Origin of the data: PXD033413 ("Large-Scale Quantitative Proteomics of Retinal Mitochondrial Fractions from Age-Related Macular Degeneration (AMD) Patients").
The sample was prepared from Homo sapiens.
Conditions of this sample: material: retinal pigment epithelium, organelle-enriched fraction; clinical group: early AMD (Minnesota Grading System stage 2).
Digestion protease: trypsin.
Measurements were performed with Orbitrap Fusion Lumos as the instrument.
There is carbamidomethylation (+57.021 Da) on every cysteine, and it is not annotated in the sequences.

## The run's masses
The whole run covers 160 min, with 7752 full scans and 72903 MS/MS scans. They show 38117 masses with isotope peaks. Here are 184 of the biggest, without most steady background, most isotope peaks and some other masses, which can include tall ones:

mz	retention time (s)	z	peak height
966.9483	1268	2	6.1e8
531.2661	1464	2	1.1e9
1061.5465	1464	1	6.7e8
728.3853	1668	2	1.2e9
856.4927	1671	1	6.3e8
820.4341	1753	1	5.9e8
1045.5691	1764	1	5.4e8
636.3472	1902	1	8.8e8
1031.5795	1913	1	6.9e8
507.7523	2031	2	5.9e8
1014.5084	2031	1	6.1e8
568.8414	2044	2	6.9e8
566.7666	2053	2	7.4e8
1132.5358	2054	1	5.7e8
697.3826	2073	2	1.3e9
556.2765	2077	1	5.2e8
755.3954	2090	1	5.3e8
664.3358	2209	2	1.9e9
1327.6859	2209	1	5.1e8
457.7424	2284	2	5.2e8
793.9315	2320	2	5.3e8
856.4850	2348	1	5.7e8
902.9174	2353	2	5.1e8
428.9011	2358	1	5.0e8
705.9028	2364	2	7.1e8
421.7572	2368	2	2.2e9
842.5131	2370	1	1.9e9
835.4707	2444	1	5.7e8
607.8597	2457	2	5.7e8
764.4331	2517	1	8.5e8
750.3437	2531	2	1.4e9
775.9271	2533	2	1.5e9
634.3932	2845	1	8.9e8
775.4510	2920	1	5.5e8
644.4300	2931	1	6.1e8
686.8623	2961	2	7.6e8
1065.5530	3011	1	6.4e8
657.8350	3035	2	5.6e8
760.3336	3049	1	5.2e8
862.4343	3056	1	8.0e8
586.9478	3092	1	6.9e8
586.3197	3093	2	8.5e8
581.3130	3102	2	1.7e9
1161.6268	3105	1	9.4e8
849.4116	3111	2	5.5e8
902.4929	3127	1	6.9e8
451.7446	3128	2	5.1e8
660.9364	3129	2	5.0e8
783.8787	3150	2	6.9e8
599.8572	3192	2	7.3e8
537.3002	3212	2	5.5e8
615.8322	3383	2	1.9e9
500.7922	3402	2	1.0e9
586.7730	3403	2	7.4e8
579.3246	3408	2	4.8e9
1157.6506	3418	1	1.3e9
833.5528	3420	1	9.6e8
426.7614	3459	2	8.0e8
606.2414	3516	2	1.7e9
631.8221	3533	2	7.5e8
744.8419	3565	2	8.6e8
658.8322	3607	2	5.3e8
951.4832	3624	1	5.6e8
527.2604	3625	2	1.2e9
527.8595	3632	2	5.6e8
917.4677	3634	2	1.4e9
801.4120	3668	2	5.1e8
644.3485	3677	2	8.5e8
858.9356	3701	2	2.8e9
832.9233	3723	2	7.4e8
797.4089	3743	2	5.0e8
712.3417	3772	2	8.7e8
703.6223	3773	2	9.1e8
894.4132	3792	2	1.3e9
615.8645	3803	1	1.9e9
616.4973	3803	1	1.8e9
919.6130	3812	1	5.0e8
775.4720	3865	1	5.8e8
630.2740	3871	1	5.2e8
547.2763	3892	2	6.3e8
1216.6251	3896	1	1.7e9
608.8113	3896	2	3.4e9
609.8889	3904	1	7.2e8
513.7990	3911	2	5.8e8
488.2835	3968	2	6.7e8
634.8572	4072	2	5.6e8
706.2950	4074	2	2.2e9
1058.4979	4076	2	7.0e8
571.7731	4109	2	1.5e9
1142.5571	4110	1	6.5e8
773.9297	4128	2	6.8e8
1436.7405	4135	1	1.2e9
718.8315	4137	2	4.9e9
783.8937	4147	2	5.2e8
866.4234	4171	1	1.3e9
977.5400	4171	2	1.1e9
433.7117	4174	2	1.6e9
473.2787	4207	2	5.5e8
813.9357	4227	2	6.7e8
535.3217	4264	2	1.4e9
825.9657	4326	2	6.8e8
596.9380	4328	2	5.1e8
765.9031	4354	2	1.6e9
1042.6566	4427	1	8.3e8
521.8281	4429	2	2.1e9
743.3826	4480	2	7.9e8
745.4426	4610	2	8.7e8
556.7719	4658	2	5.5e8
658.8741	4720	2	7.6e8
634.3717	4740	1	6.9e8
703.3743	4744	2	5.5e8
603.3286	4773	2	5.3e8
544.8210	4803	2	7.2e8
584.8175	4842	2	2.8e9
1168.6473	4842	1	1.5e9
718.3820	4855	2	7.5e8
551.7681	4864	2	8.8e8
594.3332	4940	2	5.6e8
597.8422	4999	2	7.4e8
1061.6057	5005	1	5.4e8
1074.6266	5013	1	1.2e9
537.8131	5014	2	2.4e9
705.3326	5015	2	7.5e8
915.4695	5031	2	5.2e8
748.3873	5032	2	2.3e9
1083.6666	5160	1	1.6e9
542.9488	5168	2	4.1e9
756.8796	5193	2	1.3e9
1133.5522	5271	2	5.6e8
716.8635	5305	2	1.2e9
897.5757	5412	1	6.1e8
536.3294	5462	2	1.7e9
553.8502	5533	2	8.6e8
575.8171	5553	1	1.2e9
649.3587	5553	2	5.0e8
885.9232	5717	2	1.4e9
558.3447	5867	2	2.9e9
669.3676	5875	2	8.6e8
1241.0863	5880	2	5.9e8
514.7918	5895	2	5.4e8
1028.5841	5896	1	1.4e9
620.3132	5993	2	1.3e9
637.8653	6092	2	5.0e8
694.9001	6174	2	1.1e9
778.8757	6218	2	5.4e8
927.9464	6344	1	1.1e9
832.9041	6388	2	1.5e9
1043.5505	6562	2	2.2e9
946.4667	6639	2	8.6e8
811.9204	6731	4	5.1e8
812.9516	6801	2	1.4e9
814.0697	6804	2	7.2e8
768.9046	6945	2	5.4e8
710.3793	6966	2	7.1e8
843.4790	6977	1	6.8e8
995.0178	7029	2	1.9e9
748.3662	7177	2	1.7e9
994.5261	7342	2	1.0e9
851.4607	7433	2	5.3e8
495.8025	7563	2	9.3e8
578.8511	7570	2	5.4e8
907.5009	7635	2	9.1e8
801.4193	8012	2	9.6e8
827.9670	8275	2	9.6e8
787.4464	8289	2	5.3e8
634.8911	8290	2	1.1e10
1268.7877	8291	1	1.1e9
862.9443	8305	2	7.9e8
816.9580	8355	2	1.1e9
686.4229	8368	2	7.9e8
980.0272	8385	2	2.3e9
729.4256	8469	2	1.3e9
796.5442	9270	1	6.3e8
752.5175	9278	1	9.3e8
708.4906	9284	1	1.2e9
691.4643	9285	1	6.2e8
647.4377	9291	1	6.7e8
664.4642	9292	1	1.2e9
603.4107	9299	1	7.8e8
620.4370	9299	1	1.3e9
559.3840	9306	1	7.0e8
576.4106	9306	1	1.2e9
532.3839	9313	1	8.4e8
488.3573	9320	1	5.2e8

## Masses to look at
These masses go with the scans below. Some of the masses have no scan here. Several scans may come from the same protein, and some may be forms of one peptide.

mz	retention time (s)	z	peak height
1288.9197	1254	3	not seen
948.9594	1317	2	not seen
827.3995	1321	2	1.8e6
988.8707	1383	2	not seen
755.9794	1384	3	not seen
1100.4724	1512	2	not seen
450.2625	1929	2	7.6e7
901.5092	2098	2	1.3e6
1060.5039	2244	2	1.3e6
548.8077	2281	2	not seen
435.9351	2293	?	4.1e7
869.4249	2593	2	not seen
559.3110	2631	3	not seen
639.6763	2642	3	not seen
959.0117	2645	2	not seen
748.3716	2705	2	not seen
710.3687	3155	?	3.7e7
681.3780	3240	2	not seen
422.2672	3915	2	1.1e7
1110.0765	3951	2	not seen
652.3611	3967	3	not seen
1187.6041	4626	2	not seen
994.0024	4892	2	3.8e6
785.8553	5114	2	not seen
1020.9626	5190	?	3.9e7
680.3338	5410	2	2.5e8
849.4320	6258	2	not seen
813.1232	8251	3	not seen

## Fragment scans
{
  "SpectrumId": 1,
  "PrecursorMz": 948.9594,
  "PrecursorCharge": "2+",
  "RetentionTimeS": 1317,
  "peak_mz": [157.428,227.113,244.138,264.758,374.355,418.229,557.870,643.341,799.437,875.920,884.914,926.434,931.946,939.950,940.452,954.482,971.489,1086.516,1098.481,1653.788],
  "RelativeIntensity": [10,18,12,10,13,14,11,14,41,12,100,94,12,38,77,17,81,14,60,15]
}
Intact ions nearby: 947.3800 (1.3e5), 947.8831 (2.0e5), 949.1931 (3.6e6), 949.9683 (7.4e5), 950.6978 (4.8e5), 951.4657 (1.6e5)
Peak annotations: y4 = 418.23 | y6 +PQ = 643.34 | y7 +R = 799.44 | y9 +GD = 971.49 | y10 +D = 1086.52 | y16 = 1653.79 | b2 +SR = 244.14 | b9 = 926.43 | b11 +GD = 1098.48 | b17^2 = 875.92 | b2-17 = 227.11 | p-18^2 = 939.95 | p-17^2 = 940.45
Shortlist:
1. SRGPQGVEDGDRPQPSSK (confidence 90%)
Protein: Corrinoid adenosyltransferase MMAB (MMAB, Q96EY8)

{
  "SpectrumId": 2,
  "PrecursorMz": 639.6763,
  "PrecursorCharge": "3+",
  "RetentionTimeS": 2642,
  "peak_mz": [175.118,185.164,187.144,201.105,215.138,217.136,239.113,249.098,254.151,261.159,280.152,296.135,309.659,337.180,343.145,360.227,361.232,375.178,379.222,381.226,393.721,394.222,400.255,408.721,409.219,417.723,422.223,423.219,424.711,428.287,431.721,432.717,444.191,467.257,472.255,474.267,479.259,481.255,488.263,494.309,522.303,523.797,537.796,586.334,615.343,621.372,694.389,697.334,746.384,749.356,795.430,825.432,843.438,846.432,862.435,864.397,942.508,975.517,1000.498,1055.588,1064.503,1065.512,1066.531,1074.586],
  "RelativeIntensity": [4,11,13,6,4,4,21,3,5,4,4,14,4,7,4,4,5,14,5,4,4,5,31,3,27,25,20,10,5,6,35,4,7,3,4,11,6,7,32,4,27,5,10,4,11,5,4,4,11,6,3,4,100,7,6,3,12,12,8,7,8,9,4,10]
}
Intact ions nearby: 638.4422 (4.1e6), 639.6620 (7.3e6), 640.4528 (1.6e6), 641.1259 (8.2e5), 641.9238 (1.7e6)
Peak annotations: y4 = 400.26 | y6 +NT = 615.34 | y7 +M = 746.38 | y8 +P = 843.44 | y8^2 = 422.22 | y9 +V = 942.51 | y10 +L = 1055.59 | b3 +HKQ = 394.22 | b5^2 +HS = 309.66 | b6 +M = 749.36 | b6^2 = 375.18 | b7 +I = 862.44 | b7^2 = 431.72 | b8 +L = 975.52 | b8^2 = 488.26 | b9 +V = 1074.59 | b9^2 = 537.80 | y8-18 = 825.43 | b8-18^2 = 479.26 | internal-PGV = 254.15 | internal-PMN = 343.15 | internal-PMNT = 444.19 | internal-KQHS = 481.26
Shortlist:
1. HKQHSMILVPMNTPGVK (confidence 99%)
Protein: Acyl-CoA dehydrogenase family member 11 (ACAD11, Q709F0)

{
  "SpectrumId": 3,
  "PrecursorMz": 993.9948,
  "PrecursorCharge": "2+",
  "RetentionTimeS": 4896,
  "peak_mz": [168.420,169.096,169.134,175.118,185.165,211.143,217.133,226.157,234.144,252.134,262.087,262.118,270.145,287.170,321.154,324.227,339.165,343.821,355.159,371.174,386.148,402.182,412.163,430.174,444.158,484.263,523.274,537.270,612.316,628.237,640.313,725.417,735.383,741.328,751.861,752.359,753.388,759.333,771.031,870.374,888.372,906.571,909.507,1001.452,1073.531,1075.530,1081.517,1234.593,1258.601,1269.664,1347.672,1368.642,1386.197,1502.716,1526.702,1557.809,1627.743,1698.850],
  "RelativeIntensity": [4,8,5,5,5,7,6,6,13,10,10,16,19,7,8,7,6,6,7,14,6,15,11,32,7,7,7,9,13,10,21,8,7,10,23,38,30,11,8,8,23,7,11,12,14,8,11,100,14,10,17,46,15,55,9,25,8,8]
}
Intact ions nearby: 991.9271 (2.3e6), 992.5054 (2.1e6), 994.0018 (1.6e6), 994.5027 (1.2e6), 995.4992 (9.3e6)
Peak annotations: y2 +SK = 234.14 | y11 = 1234.59 | y12 +I = 1347.67 | y14 +PI = 1557.81 | b2 +PA = 169.10 | b3 +T = 270.15 | b4 +C = 430.17 | b6 +PI = 640.31 | b7 +I = 753.39 | b3-18 = 252.13 | b4-18 = 412.16 | b7-18 = 735.38 | a4 = 402.18 | a6 = 612.32 | internal-PII = 324.23 | internal-CPI = 371.17
Shortlist:
1. PATCPIIPGCETTIEISK (confidence 90%)
Protein: Multiple PDZ domain protein (MPDZ, O75970)

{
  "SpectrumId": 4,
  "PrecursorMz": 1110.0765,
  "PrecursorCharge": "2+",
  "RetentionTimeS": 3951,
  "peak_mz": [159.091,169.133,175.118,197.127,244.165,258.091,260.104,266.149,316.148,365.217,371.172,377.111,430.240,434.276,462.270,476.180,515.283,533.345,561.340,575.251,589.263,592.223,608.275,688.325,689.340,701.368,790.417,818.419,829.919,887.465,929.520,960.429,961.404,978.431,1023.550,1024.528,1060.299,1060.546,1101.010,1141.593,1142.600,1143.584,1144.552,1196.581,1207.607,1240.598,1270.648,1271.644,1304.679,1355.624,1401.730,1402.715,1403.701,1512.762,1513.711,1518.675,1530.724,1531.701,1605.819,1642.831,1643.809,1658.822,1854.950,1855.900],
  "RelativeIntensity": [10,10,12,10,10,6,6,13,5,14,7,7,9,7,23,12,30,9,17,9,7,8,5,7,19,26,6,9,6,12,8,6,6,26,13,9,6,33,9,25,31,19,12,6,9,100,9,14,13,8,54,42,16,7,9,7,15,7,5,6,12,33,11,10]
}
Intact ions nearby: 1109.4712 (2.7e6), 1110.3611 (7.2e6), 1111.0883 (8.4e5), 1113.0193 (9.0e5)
Peak annotations: y2 +PK = 244.17 | y5 +PSS = 515.28 | y11 = 1023.55 | y14 +PPS = 1304.68 | y15 +P = 1401.73 | y15^2 = 701.37 | y17 +PC = 1658.82 | y17^2 = 829.92 | y19 +PV = 1854.95 | y22^2 +PPA = 1060.55 | b2 +VP = 197.13 | b4 +PA = 365.22 | b5 +P = 462.27 | b6 +V = 561.34 | b8 +PC = 818.42 | b17 = 1605.82 | a2 = 169.13 | a5 = 434.28 | a6 = 533.35 | internal-PPA = 266.15
Shortlist:
1. VPPAPVPCPPPSPGPSAVPSSPK (confidence 99%)
Protein: BAG family molecular chaperone regulator 3 (BAG3, O95817)
Probable co-eluting peptide: VCSEVLQMEPDNVNALKDR, charge 2, m/z 1109.03; its peaks: y1 = 175.12 | b2 = 260.10 | b4 = 476.18 | b5 = 575.25 | y8 = 929.52 | y10 = 1141.59 | y14 = 1642.83

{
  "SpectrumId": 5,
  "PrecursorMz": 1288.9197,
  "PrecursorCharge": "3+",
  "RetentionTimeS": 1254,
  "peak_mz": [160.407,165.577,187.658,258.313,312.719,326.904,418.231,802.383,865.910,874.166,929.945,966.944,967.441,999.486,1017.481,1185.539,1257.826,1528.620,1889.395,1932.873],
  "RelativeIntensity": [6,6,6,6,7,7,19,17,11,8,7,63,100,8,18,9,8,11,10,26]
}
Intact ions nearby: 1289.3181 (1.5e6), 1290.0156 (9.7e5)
Peak annotations: b16 = 1932.87 | b16^2 = 966.94 | b16^2 13C = 967.44
Shortlist:
1. MMNFSNIM[Oxidation]NYMKLLGQYCPGGELFDYIISQDR (confidence 15%)
2. MMNFSNIMNYM[Oxidation]KLLGQYCPGGELFDYIISQDR (confidence 15%)
3. MM[Oxidation]NFSNIMNYMKLLGQYCPGGELFDYIISQDR (confidence 15%)
4. M[Oxidation]MNFSNIMNYMKLLGQYCPGGELFDYIISQDR (confidence 10%)
5. something unlisted (confidence 45%)
Protein: Isoform 5 of Maternal embryonic leucine zipper kinase (MELK, Q14680-5), if the peptide is right

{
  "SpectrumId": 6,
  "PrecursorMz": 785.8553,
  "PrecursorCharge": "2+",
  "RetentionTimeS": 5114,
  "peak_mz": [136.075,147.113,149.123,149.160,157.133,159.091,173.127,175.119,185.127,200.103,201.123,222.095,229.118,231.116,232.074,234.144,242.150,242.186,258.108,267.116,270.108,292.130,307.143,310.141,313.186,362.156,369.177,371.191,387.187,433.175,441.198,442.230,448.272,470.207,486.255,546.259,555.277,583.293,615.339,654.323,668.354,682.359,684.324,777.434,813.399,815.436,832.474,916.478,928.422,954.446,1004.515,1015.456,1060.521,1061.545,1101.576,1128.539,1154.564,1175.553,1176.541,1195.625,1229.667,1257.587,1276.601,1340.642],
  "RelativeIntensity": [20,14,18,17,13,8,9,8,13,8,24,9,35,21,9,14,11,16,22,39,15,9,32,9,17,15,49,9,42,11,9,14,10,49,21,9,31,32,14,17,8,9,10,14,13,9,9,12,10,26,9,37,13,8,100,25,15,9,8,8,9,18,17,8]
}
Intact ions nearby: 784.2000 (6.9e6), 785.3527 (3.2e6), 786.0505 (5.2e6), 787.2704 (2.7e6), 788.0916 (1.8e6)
Peak annotations: y1 +K = 147.11 | y6 = 668.35 | y7 +F = 815.44 | y8 +T = 916.48 | y10 +GS = 1060.52 | y11 +D = 1175.55 | y12 +T = 1276.60 | y2-18 = 242.19 | a2 = 267.12 | Y immonium = 136.08
Shortlist:
1. MYTDGSTFSSFSLK (confidence 90%)
Protein: Intermembrane lipid transfer protein VPS13A (VPS13A, Q96RL7)

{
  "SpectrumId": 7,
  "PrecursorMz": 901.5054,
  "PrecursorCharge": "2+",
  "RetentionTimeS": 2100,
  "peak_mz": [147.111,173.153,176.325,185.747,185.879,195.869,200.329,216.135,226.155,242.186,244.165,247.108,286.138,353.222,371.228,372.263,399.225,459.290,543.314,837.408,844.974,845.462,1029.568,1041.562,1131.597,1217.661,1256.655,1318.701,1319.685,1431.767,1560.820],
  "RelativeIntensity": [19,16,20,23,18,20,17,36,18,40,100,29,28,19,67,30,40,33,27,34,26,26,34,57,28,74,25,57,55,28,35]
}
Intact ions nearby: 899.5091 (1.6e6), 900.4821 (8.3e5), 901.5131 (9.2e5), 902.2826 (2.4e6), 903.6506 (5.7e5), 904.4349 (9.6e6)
Peak annotations: y1 +K = 147.11 | y2 +P = 244.17 | y3 +K = 372.26 | y4 +S = 459.29 | y9 = 1029.57 | y11 +ST = 1217.66 | y12 +T = 1318.70 | y13 +L = 1431.77 | y14 +E = 1560.82 | y15^2 +K = 844.97 | b2 +IK = 242.19 | b3 +E = 371.23 | y2-18 = 226.16 | b3-18 = 353.22 | internal-SK = 216.14
Shortlist:
1. IKELTSTCSPIISKPK (confidence 99%)
Protein: Heat shock 70 kDa protein 4 (HSPA4, P34932)

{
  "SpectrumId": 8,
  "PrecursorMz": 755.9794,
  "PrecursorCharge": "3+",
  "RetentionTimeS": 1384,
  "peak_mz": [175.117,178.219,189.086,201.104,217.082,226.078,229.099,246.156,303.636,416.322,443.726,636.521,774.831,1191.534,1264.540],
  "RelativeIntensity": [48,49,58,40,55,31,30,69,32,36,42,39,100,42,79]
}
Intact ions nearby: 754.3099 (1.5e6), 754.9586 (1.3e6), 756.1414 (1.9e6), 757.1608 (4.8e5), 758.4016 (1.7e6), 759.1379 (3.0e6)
Peak annotations: y10 = 1191.53 | y13^2 +PME = 774.83 | b2 +SE = 217.08 | a2 = 189.09
Shortlist:
1. SEENEEPMETDQNAKEEEK (confidence 60%)
2. something unlisted (confidence 40%)
Protein: Heat shock 70 kDa protein 4 (HSPA4, P34932), if the peptide is right

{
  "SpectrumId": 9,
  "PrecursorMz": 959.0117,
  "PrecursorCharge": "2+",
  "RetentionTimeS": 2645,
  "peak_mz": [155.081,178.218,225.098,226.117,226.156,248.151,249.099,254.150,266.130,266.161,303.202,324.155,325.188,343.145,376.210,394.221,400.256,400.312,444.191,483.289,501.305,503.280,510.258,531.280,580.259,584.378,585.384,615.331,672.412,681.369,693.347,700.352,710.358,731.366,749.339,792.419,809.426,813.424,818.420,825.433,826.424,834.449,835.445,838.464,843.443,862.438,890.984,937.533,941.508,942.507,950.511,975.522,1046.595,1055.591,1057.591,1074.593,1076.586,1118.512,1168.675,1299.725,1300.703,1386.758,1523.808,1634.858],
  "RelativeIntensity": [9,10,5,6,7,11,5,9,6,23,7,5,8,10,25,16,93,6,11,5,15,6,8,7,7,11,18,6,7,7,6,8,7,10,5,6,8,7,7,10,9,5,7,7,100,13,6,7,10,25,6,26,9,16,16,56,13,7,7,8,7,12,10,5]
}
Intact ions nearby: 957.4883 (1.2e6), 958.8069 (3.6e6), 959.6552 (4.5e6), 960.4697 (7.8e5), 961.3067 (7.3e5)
Same neutral mass as scan 2, at another charge and at about the same time. Recurring here: that scan's b3, b7, b8, b9, y4, y8, y9 and y10.
Peak annotations: y3 +GVK = 303.20 | y4 +P = 400.26 | y5 +T = 501.31 | y8 +PMN = 843.44 | y9 +V = 942.51 | y10 +L = 1055.59 | y11 +I = 1168.68 | y12 +M = 1299.73 | y13 +S = 1386.76 | y14 +H = 1523.81 | b2 +HK = 266.16 | b3 +Q = 394.22 | b4 +H = 531.28 | b7 +SMI = 862.44 | b8 +L = 975.52 | b9 +V = 1074.59 | y5-18 = 483.29 | y8-18 = 825.43 | y15-17 = 1634.86 | b2-18 = 248.15 | b3-18 = 376.21 | b12-17^2 = 700.35 | a9 = 1046.60 | p-17^2 = 950.51 | internal-PG = 155.08 | internal-HS = 225.10 | internal-PGV = 254.15 | internal-PMN = 343.15 | internal-PMNT = 444.19
Shortlist:
1. HKQHSMILVPMNTPGVK (confidence 99%)
Protein: Acyl-CoA dehydrogenase family member 11 (ACAD11, Q709F0)

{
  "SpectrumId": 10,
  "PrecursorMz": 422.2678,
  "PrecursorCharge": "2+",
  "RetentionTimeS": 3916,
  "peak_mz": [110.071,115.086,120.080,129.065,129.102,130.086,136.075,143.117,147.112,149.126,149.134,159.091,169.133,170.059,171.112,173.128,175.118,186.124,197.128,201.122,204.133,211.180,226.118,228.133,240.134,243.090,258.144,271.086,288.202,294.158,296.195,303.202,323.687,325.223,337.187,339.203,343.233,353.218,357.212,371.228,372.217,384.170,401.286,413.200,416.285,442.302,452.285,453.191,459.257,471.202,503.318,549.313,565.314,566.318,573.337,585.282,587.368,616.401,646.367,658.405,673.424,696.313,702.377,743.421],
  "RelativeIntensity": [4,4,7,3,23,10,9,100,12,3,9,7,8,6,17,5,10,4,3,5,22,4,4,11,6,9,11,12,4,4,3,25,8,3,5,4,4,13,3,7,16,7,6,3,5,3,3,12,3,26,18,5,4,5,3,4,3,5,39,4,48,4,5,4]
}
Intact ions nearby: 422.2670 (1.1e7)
Peak annotations: y1 +K = 147.11 | y2 +G = 204.13 | y3 +V = 303.20 | y4 +I = 416.29 | y5 +S = 503.32 | y6 +L = 616.40 | y7 +G = 673.42 | b2 +GL = 171.11 | b3 +G = 228.13 | y1-18 = 129.10 | y1-17 = 130.09 | y2-18 = 186.12 | a2 = 143.12 | internal-LS-28 = 173.13 | internal-LS = 201.12 | internal-GLS-18 = 240.13 | internal-GLS = 258.14 | internal-SIVG = 357.21 | internal-LGLS = 371.23
Shortlist:
1. GLGLSIVGK (confidence 99%)
Protein: Multiple PDZ domain protein (MPDZ, O75970) (or a close relative)

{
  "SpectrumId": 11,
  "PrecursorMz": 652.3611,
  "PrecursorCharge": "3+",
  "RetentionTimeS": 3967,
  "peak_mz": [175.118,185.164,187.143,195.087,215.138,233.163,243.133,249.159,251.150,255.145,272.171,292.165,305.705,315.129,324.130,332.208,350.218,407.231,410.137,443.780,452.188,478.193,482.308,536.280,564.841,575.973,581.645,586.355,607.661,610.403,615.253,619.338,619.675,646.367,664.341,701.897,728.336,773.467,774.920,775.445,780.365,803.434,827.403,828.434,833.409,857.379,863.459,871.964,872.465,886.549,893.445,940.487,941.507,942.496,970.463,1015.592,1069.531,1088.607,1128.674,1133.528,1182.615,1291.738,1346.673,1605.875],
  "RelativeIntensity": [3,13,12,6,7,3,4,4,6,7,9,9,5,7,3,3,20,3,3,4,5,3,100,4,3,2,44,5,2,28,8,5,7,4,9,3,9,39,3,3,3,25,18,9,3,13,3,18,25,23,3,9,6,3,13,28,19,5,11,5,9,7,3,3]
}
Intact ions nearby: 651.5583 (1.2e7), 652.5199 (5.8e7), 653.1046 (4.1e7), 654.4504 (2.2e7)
Peak annotations: y1 +R = 175.12 | y2 +P = 272.17 | y4 +PL = 482.31 | y5 +K = 610.40 | y5^2 = 305.71 | y6 +Y = 773.47 | y7 +L = 886.55 | y7^2 = 443.78 | y8 +E = 1015.59 | y9 +L = 1128.67 | y9^2 = 564.84 | y10 +Y = 1291.74 | y10^2 = 646.37 | y12^2 +EQ = 774.92 | y13 +G = 1605.88 | y13^2 = 803.43 | y14^2 +H = 871.96 | y14^3 = 581.65 | y15^3 +L = 619.34 | b3 +VLH = 350.22 | b5 +GE = 536.28 | b6 +Q = 664.34 | b7 +Y = 827.40 | b8 +L = 940.49 | b9 +E = 1069.53 | b10 +L = 1182.62 | y2-17 = 255.15 | b3-18 = 332.21 | a2 = 185.16 | internal-HG = 195.09 | internal-LE-28 = 215.14 | internal-LE = 243.13 | internal-LH = 251.15 | internal-YK = 292.17 | internal-GEQ = 315.13 | internal-HGE = 324.13 | internal-HGEQ = 452.19 | internal-GEQY = 478.19 | y15^3 13C = 619.68 | y14^2 13C = 872.47
Shortlist:
1. VLHGEQYLELYKPLPR (confidence 99%)
Protein: Peroxisomal multifunctional enzyme type 2 (HSD17B4, P51659)

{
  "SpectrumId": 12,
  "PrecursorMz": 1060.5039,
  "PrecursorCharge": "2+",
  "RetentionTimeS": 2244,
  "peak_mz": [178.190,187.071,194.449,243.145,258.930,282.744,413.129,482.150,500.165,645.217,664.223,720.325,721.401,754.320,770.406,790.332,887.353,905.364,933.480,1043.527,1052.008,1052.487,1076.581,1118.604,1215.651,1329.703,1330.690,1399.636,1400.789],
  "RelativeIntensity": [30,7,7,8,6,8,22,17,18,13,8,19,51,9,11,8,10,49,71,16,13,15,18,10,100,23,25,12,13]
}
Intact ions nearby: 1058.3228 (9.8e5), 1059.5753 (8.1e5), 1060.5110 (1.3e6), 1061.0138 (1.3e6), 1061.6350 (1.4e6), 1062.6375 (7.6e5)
Peak annotations: y6 = 721.40 | y8 +PD = 933.48 | y10 +GK = 1118.60 | y11 +P = 1215.65 | y12 +N = 1329.70 | b4 = 413.13 | b5 +S = 500.17 | b8 +YKN = 905.36 | b13 = 1399.64 | b5-18 = 482.15 | b6-18 = 645.22 | b8-18 = 887.35 | p-17^2 = 1052.01 | internal-GE = 187.07 | internal-KN = 243.15
Shortlist:
1. [Gln->pyro-Glu]-QDGESYKNPGKPDGVNYIR (confidence 90%)
Protein: Junctional adhesion molecule C (JAM3, Q9BX67)

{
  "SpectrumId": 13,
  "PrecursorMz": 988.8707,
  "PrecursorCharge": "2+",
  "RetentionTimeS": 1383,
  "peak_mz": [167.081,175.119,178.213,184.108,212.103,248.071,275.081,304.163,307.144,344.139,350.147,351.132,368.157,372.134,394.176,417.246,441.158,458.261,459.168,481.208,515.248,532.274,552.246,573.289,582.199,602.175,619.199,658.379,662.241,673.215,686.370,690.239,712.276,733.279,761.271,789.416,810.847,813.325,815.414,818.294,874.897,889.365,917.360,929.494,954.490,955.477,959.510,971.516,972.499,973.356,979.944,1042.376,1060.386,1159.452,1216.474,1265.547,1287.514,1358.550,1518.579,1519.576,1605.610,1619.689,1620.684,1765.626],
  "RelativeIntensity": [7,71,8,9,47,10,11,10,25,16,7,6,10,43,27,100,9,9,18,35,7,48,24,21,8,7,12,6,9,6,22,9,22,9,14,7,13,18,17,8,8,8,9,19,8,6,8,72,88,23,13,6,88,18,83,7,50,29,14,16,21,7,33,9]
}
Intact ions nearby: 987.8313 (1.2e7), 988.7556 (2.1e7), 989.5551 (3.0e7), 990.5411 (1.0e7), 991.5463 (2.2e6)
Peak annotations: y2 +CK = 307.14 | y3 +S = 394.18 | y4 +S = 481.21 | y5 +A = 552.25 | y6 +C = 712.28 | y7 +T = 813.33 | y8 +C = 973.36 | y9 +S = 1060.39 | y10 +V = 1159.45 | y11 +G = 1216.47 | y12 +A = 1287.51 | y13 +A = 1358.55 | y14 +C = 1518.58 | y15 +S = 1605.61 | b2 +PN = 212.10 | b3 +C = 372.13 | b4 +S = 459.17 | b5 +C = 619.20 | b6 +A = 690.24 | b7 +A = 761.27 | b8 +G = 818.29 | b9 +V = 917.36 | y9-18 = 1042.38 | b4-18 = 441.16 | b5-17 = 602.18 | a2 = 184.11 | a3 = 344.14 | a6 = 662.24 | a7 = 733.28 | a9 = 889.37 | internal-CS = 248.07 | internal-NC = 275.08 | y14 13C = 1519.58
Shortlist:
1. PNCSCAAGVSCTCASSCK (confidence 99%)
Protein: a variant or close relative of Metallothionein-2 (MT2A, P02795)

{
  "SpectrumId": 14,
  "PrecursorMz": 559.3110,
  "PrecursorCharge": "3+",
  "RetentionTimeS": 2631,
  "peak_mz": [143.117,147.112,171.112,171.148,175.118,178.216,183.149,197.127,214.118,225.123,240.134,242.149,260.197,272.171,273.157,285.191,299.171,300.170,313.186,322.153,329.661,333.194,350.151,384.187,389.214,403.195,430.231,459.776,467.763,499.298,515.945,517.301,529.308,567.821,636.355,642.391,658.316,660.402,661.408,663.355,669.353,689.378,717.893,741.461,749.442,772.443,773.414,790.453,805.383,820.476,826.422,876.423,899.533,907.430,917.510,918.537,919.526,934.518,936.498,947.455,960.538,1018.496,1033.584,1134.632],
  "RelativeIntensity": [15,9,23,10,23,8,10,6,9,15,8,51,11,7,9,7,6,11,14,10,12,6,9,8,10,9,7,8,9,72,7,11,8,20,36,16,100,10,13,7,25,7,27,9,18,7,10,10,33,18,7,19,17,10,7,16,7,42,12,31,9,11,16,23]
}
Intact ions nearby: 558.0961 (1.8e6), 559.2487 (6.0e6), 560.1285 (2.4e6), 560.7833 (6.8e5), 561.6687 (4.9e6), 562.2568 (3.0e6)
Peak annotations: y1 +R = 175.12 | y5 = 499.30 | y6 +H = 636.36 | y7 +L = 749.44 | y8 +A = 820.48 | y9 +N = 934.52 | y9^2 = 467.76 | y10 +V = 1033.58 | y10^2 = 517.30 | y11 +T = 1134.63 | y11^2 = 567.82 | y14^2 +SGV = 689.38 | y15^2 +G = 717.89 | b2 +LQ = 242.15 | b3 +G = 299.17 | y16-17^2 = 773.41 | b2-17 = 225.12
Shortlist:
1. LQGSGVTVNALHPGVAR (confidence 99%)
Protein: Retinol dehydrogenase 13 (RDH13, Q8NBN7)
Probable co-eluting peptide: GCGTVLLSGPR, charge 2, m/z 558.79; its peaks: y2 = 272.17 | y5 = 529.31 | y6 = 642.39 | y7 = 741.46 | y9 = 899.53

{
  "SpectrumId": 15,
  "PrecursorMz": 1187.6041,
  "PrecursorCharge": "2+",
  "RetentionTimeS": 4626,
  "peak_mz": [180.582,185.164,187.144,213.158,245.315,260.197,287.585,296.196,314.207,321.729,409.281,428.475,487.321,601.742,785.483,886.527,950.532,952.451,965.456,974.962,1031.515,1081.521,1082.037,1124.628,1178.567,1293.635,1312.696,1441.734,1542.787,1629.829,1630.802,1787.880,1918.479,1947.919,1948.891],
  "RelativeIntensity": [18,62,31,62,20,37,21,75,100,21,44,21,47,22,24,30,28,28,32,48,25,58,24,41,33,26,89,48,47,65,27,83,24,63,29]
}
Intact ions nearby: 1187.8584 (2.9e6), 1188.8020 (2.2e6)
Peak annotations: y2 +LK = 260.20 | y4 +NL = 487.32 | y7 +QAV = 785.48 | y8 +T = 886.53 | y10 +TH = 1124.63 | y12 +GM = 1312.70 | y13 +E = 1441.73 | y14 +T = 1542.79 | y15 +S = 1629.83 | y17 +GT = 1787.88 | y18 +C = 1947.92 | y20^2 +TI = 1081.52 | b2 +IV = 213.16 | b3 +T = 314.21 | y18-18^2 = 965.46 | b3-18 = 296.20 | b4-18 = 409.28 | a2 = 185.16
Shortlist:
1. IVTICGTSTEGMTHTQAVNLLK (confidence 99%)
Protein: Multiple PDZ domain protein (MPDZ, O75970)

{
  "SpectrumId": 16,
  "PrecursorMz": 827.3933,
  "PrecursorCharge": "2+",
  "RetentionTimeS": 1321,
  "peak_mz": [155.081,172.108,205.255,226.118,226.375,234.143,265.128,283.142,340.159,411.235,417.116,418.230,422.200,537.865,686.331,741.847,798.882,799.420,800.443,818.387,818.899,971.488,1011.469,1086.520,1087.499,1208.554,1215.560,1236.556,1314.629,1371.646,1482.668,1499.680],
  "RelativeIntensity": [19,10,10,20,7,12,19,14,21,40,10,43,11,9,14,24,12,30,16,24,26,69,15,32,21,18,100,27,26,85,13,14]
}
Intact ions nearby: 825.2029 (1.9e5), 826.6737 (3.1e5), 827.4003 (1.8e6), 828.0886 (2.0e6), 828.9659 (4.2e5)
Against scan 1, this peptide measures about 243.13 Da lighter. Shared peaks include that scan's y4, y9 and y10.
Peak annotations: y2 +SK = 234.14 | y4 +PS = 418.23 | y9 = 971.49 | y10 +D = 1086.52 | y11 +E = 1215.56 | y12 +V = 1314.63 | y13 +G = 1371.65 | y13^2 = 686.33 | y14 +Q = 1499.68 | y15^2 +P = 798.88 | b2 +GP = 155.08 | b3 +Q = 283.14 | b4 +G = 340.16 | b12 = 1236.56 | y14-17 = 1482.67 | y14-17^2 = 741.85 | b3-18 = 265.13 | b5-17 = 422.20 | a12 = 1208.55 | p-18^2 = 818.39 | internal-PQ = 226.12
Shortlist:
1. GPQGVEDGDRPQPSSK (confidence 99%)
Protein: Corrinoid adenosyltransferase MMAB (MMAB, Q96EY8)

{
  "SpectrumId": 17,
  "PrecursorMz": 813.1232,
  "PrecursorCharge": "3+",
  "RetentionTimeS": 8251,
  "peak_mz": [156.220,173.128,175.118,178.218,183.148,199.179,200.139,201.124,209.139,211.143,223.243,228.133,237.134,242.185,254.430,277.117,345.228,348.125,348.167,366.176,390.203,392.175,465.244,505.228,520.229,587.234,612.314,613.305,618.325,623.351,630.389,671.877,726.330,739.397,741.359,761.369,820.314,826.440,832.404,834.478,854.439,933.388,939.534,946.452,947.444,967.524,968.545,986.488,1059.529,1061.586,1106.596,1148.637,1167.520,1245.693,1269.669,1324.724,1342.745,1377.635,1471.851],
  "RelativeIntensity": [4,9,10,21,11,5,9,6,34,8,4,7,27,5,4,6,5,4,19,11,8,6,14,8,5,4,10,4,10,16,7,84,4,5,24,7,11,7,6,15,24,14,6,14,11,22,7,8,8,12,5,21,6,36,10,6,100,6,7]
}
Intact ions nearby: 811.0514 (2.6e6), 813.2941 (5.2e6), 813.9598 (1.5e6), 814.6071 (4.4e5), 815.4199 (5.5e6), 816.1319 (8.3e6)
Peak annotations: y1 +R = 175.12 | y3 +GL = 345.23 | y6 +SVV = 630.39 | y8 +GF = 834.48 | y12 = 1148.64 | y13 +P = 1245.69 | y13^2 = 623.35 | y14 +P = 1342.75 | y14^2 = 671.88 | b2 +HV = 237.13 | b3 +E = 366.18 | b4 +V = 465.24 | b5 +F = 612.31 | b6 +E = 741.36 | b7 +L = 854.44 | b8 +L = 967.52 | y14-18 = 1324.72 | b3-18 = 348.17 | a2 = 209.14 | a7 = 826.44 | a8 = 939.53 | internal-GGL = 228.13 | internal-LK = 242.19 | internal-FE = 277.12 | internal-FEL = 390.20 | internal-EVFE = 505.23
Shortlist:
1. HVEVFELLKPPSGGLGFSVVGLR (confidence 99%)
Protein: Multiple PDZ domain protein (MPDZ, O75970)
Probable co-eluting peptide: HSTYDTDLFSPLLNAIQQGCR, charge 3, m/z 812.72; its peaks: y4 = 520.23 | y6 = 761.37 | b7 = 820.31 | y7 = 832.40 | b8 = 933.39 | y8 = 946.45 | y9 = 1059.53 | y11 = 1269.67 | b12 = 1377.64

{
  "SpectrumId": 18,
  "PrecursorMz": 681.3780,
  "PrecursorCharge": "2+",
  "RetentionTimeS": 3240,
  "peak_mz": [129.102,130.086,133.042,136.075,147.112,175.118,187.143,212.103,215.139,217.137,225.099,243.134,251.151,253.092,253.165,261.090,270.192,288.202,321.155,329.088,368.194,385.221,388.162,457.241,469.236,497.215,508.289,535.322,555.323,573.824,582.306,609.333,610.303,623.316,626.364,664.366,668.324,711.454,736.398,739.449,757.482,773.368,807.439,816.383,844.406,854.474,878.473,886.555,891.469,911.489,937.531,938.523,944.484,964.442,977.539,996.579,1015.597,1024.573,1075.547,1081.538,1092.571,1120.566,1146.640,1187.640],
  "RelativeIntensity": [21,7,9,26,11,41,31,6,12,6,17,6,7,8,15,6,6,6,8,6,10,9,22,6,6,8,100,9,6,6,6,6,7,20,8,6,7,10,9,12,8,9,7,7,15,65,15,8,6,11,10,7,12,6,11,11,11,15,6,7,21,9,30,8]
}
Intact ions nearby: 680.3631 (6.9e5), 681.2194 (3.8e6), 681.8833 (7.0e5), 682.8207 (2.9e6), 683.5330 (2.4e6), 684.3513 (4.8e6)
Peak annotations: y1 +R = 175.12 | y4 +GLY = 508.29 | y5 +N[Deamidated] = 623.32 | y6 +L = 736.40 | y7 +A = 807.44 | y8 +A = 878.47 | y9 +V = 977.54 | y10 +D = 1092.57 | b2 +LR = 270.19 | b3 +D = 385.22 | b5 +VA = 555.32 | b6 +A = 626.36 | b7 +L = 739.45 | b8 +N[Deamidated] = 854.47 | b9 +G = 911.49 | b10 +L = 1024.57 | b11 +Y = 1187.64 | y2-17 = 321.16 | y10-17 = 1075.55 | b2-17 = 253.17 | b3-17 = 368.19 | b6-17 = 609.33 | a7 = 711.45 | a10 = 996.58 | Y immonium = 136.08
Shortlist:
1. LRDVAALN[Deamidated]GLYR (confidence 99%)
Protein: ER membrane protein complex subunit 10 (EMC10, Q5UCC4)

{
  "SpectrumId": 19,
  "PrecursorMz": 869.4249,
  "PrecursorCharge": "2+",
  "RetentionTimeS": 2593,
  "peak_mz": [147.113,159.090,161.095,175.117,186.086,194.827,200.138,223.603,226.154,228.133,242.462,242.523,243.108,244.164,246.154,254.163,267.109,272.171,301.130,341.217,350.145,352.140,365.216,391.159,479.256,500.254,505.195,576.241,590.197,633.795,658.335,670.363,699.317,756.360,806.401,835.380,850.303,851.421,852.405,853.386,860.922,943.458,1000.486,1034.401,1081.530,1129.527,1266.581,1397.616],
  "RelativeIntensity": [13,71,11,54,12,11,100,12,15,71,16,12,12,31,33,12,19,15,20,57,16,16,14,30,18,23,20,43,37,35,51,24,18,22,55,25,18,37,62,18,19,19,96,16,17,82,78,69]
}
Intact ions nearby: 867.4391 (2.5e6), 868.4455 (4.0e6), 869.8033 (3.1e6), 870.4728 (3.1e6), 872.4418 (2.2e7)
Peak annotations: y1 +R = 175.12 | y4 +SHT = 500.25 | y6 +GI = 670.36 | y8 +SW = 943.46 | y9 +G = 1000.49 | y10 +E = 1129.53 | y11 +H = 1266.58 | y11^2 = 633.80 | y12 +M = 1397.62 | y12^2 = 699.32 | b2 +NI = 228.13 | b3 +I = 341.22 | a2 = 200.14 | internal-HE = 267.11 | W immonium = 159.09
Shortlist:
1. NIIMHEGSWGISHTR (confidence 99%)
Protein: GPI ethanolamine phosphate transferase 1 (PIGN, O95427)

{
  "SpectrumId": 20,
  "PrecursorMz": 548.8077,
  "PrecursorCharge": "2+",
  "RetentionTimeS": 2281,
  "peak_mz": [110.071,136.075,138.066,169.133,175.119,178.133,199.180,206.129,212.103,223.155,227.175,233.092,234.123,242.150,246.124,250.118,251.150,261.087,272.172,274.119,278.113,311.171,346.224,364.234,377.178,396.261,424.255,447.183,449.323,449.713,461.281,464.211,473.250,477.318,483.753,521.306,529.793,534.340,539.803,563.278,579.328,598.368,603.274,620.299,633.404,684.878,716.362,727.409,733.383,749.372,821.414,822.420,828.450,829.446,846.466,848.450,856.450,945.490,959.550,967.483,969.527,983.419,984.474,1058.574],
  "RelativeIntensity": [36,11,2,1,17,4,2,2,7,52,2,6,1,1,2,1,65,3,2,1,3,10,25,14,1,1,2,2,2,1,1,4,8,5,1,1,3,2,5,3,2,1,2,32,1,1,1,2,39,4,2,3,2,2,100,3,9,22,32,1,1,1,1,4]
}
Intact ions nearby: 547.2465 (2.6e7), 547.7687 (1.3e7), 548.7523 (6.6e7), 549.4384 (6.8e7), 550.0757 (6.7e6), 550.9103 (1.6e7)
Peak annotations: y1 +R = 175.12 | y3 +SD = 377.18 | y4 +S = 464.21 | y5 +V = 563.28 | y6 +G = 620.30 | y7 +I = 733.38 | y8 +L = 846.47 | y9 +L = 959.55 | b2 +HL = 251.15 | b3 +L = 364.23 | b4 +I = 477.32 | b5 +G = 534.34 | b6 +V = 633.40 | y4-17 = 447.18 | y6-17 = 603.27 | y7-17 = 716.36 | y8-18 = 828.45 | y8-17 = 829.45 | b3-18 = 346.22 | a2 = 223.16 | a4 = 449.32 | p-18^2 = 539.80 | internal-LL-28 = 199.18 | internal-LL = 227.18 | H immonium = 110.07
Shortlist:
1. HLLIGVSSDR (confidence 99%)
Protein: ATP synthase F(1) complex subunit gamma, mitochondrial (ATP5F1C, P36542)

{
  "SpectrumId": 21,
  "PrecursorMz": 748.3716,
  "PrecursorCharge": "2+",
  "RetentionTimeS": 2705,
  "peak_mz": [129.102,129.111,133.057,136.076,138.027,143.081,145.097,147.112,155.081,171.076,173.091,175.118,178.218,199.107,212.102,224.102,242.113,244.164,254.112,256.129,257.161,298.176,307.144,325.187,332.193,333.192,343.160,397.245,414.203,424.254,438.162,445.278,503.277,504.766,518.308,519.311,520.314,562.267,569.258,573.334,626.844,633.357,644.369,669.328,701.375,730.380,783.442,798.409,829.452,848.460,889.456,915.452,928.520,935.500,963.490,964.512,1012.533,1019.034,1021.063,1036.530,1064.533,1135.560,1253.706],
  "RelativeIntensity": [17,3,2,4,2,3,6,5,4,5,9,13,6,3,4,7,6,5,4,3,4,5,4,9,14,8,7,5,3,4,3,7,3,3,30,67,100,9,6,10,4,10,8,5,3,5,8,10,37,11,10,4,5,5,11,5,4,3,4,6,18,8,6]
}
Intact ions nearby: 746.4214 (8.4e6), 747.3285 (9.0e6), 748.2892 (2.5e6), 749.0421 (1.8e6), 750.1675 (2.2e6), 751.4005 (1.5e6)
Peak annotations: y1 +K = 147.11 | y3 +GQ = 332.19 | y4 +I = 445.28 | y6 +GA = 573.33 | y7 +A = 644.37 | y9 +GF = 848.46 | y10 +S[Formyl] = 963.49 | y11 +T = 1064.53 | y12 +A = 1135.56 | b2 +AT = 173.09 | y1-18 = 129.10 | y2-18 = 257.16 | b2-18 = 155.08 | b3-18 = 242.11 | b4-18 = 343.16 | b5-18 = 414.20 | a2 = 145.10
Shortlist:
1. ATSTATS[Formyl]GFAGAIGQK (confidence 75%)
2. ATSTAT[Formyl]SGFAGAIGQK (confidence 15%)
Protein: Peroxisomal multifunctional enzyme type 2 (HSD17B4, P51659)

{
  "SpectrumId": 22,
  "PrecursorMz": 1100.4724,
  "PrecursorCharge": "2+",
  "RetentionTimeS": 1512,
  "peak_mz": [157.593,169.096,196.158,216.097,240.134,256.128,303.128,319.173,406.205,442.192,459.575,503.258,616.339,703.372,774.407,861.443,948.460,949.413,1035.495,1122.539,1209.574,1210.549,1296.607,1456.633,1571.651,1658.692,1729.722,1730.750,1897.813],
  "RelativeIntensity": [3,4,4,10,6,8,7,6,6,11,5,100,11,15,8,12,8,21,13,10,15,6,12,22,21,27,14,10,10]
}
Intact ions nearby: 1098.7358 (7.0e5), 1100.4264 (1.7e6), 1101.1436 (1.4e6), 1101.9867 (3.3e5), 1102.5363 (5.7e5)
Peak annotations: y3 +SGR = 319.17 | y4 +S = 406.21 | y5 +P = 503.26 | y6 +L = 616.34 | y7 +S = 703.37 | y8 +A = 774.41 | y9 +S = 861.44 | y10 +S = 948.46 | y11 +S = 1035.50 | y12 +S = 1122.54 | y13 +S = 1209.57 | y14 +S = 1296.61 | y15 +C = 1456.63 | y16 +D = 1571.65 | y17 +S = 1658.69 | y18 +A = 1729.72 | y20 +PA = 1897.81 | y20^2 = 949.41 | b2 +SQ = 216.10 | b3 +S = 303.13 | internal-PA = 169.10 | internal-PAA = 240.13 | internal-SPA = 256.13 | internal-PAASD = 442.19
Shortlist:
1. SQSPAASDCSSSSSSASLPSSGR (confidence 99%)
Protein: BAG family molecular chaperone regulator 3 (BAG3, O95817)

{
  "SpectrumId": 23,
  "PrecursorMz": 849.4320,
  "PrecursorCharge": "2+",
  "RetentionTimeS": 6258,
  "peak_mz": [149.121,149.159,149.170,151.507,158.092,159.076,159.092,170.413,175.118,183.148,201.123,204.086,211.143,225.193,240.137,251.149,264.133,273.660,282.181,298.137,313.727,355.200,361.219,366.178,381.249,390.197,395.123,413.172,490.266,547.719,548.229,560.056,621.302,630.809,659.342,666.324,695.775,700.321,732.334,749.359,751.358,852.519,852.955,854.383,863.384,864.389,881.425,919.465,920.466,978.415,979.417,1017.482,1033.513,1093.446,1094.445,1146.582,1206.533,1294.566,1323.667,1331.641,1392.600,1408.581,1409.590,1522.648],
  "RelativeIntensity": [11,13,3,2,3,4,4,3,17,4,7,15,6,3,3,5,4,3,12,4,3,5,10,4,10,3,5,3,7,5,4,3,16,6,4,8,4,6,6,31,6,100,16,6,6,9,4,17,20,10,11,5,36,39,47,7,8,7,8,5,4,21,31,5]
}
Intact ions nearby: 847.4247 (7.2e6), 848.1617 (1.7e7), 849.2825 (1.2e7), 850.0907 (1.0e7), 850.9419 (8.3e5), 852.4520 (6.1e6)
Peak annotations: -
Shortlist: no confident match

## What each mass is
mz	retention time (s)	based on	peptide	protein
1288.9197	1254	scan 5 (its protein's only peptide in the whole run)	MMNFSNIM[Oxidation]NYMKLLGQYCPGGELFDYIISQDR (only a guess)	MELK, if the peptide is right (rests on one peptide)
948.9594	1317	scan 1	SRGPQGVEDGDRPQPSSK	MMAB
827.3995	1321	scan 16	GPQGVEDGDRPQPSSK	MMAB
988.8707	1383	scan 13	PNCSCAAGVSCTCASSCK	a variant or close relative of MT2A
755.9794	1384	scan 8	SEENEEPMETDQNAKEEEK (uncertain)	HSPA4, if the peptide is right
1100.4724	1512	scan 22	SQSPAASDCSSSSSSASLPSSGR	BAG3
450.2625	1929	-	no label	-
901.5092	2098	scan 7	IKELTSTCSPIISKPK	HSPA4
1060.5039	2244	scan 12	[Gln->pyro-Glu]-QDGESYKNPGKPDGVNYIR	JAM3
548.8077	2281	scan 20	HLLIGVSSDR	ATP5F1C
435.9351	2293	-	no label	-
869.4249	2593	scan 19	NIIMHEGSWGISHTR	PIGN
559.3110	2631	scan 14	LQGSGVTVNALHPGVAR	RDH13
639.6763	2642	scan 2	HKQHSMILVPMNTPGVK	ACAD11
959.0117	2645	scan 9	HKQHSMILVPMNTPGVK	ACAD11
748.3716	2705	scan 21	ATSTATS[Formyl]GFAGAIGQK (site uncertain)	HSD17B4
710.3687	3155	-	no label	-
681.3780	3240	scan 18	LRDVAALN[Deamidated]GLYR	EMC10
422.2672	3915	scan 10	GLGLSIVGK	MPDZ (or a close relative)
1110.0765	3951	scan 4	VPPAPVPCPPPSPGPSAVPSSPK	BAG3
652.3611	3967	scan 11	VLHGEQYLELYKPLPR	HSD17B4
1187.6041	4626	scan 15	IVTICGTSTEGMTHTQAVNLLK	MPDZ
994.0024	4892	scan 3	PATCPIIPGCETTIEISK	MPDZ
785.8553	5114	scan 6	MYTDGSTFSSFSLK	VPS13A
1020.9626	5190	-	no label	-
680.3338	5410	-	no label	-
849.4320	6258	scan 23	no label	-
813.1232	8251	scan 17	HVEVFELLKPPSGGLGFSVVGLR	MPDZ

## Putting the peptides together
- Scans 1 and 16: 2 peptides of Corrinoid adenosyltransferase MMAB (MMAB, Q96EY8). These scans cover residues 34-51 of its 250 residues.
- Scans 3, 10, 15 and 17: 4 peptides of Multiple PDZ domain protein (MPDZ, O75970). These scans cover residues 134-156, 1617-1634, 1735-1743 and 1913-1934 of its 2070 residues. 1 of the peptides could also come from a close relative.
- Scans 4 and 22: 2 peptides of BAG family molecular chaperone regulator 3 (BAG3, O95817). These scans cover residues 171-193 and 366-388 of its 575 residues.
- Scans 11 and 21: 2 peptides of Peroxisomal multifunctional enzyme type 2 (HSD17B4, P51659). These scans cover residues 316-331 and 404-419 of its 736 residues.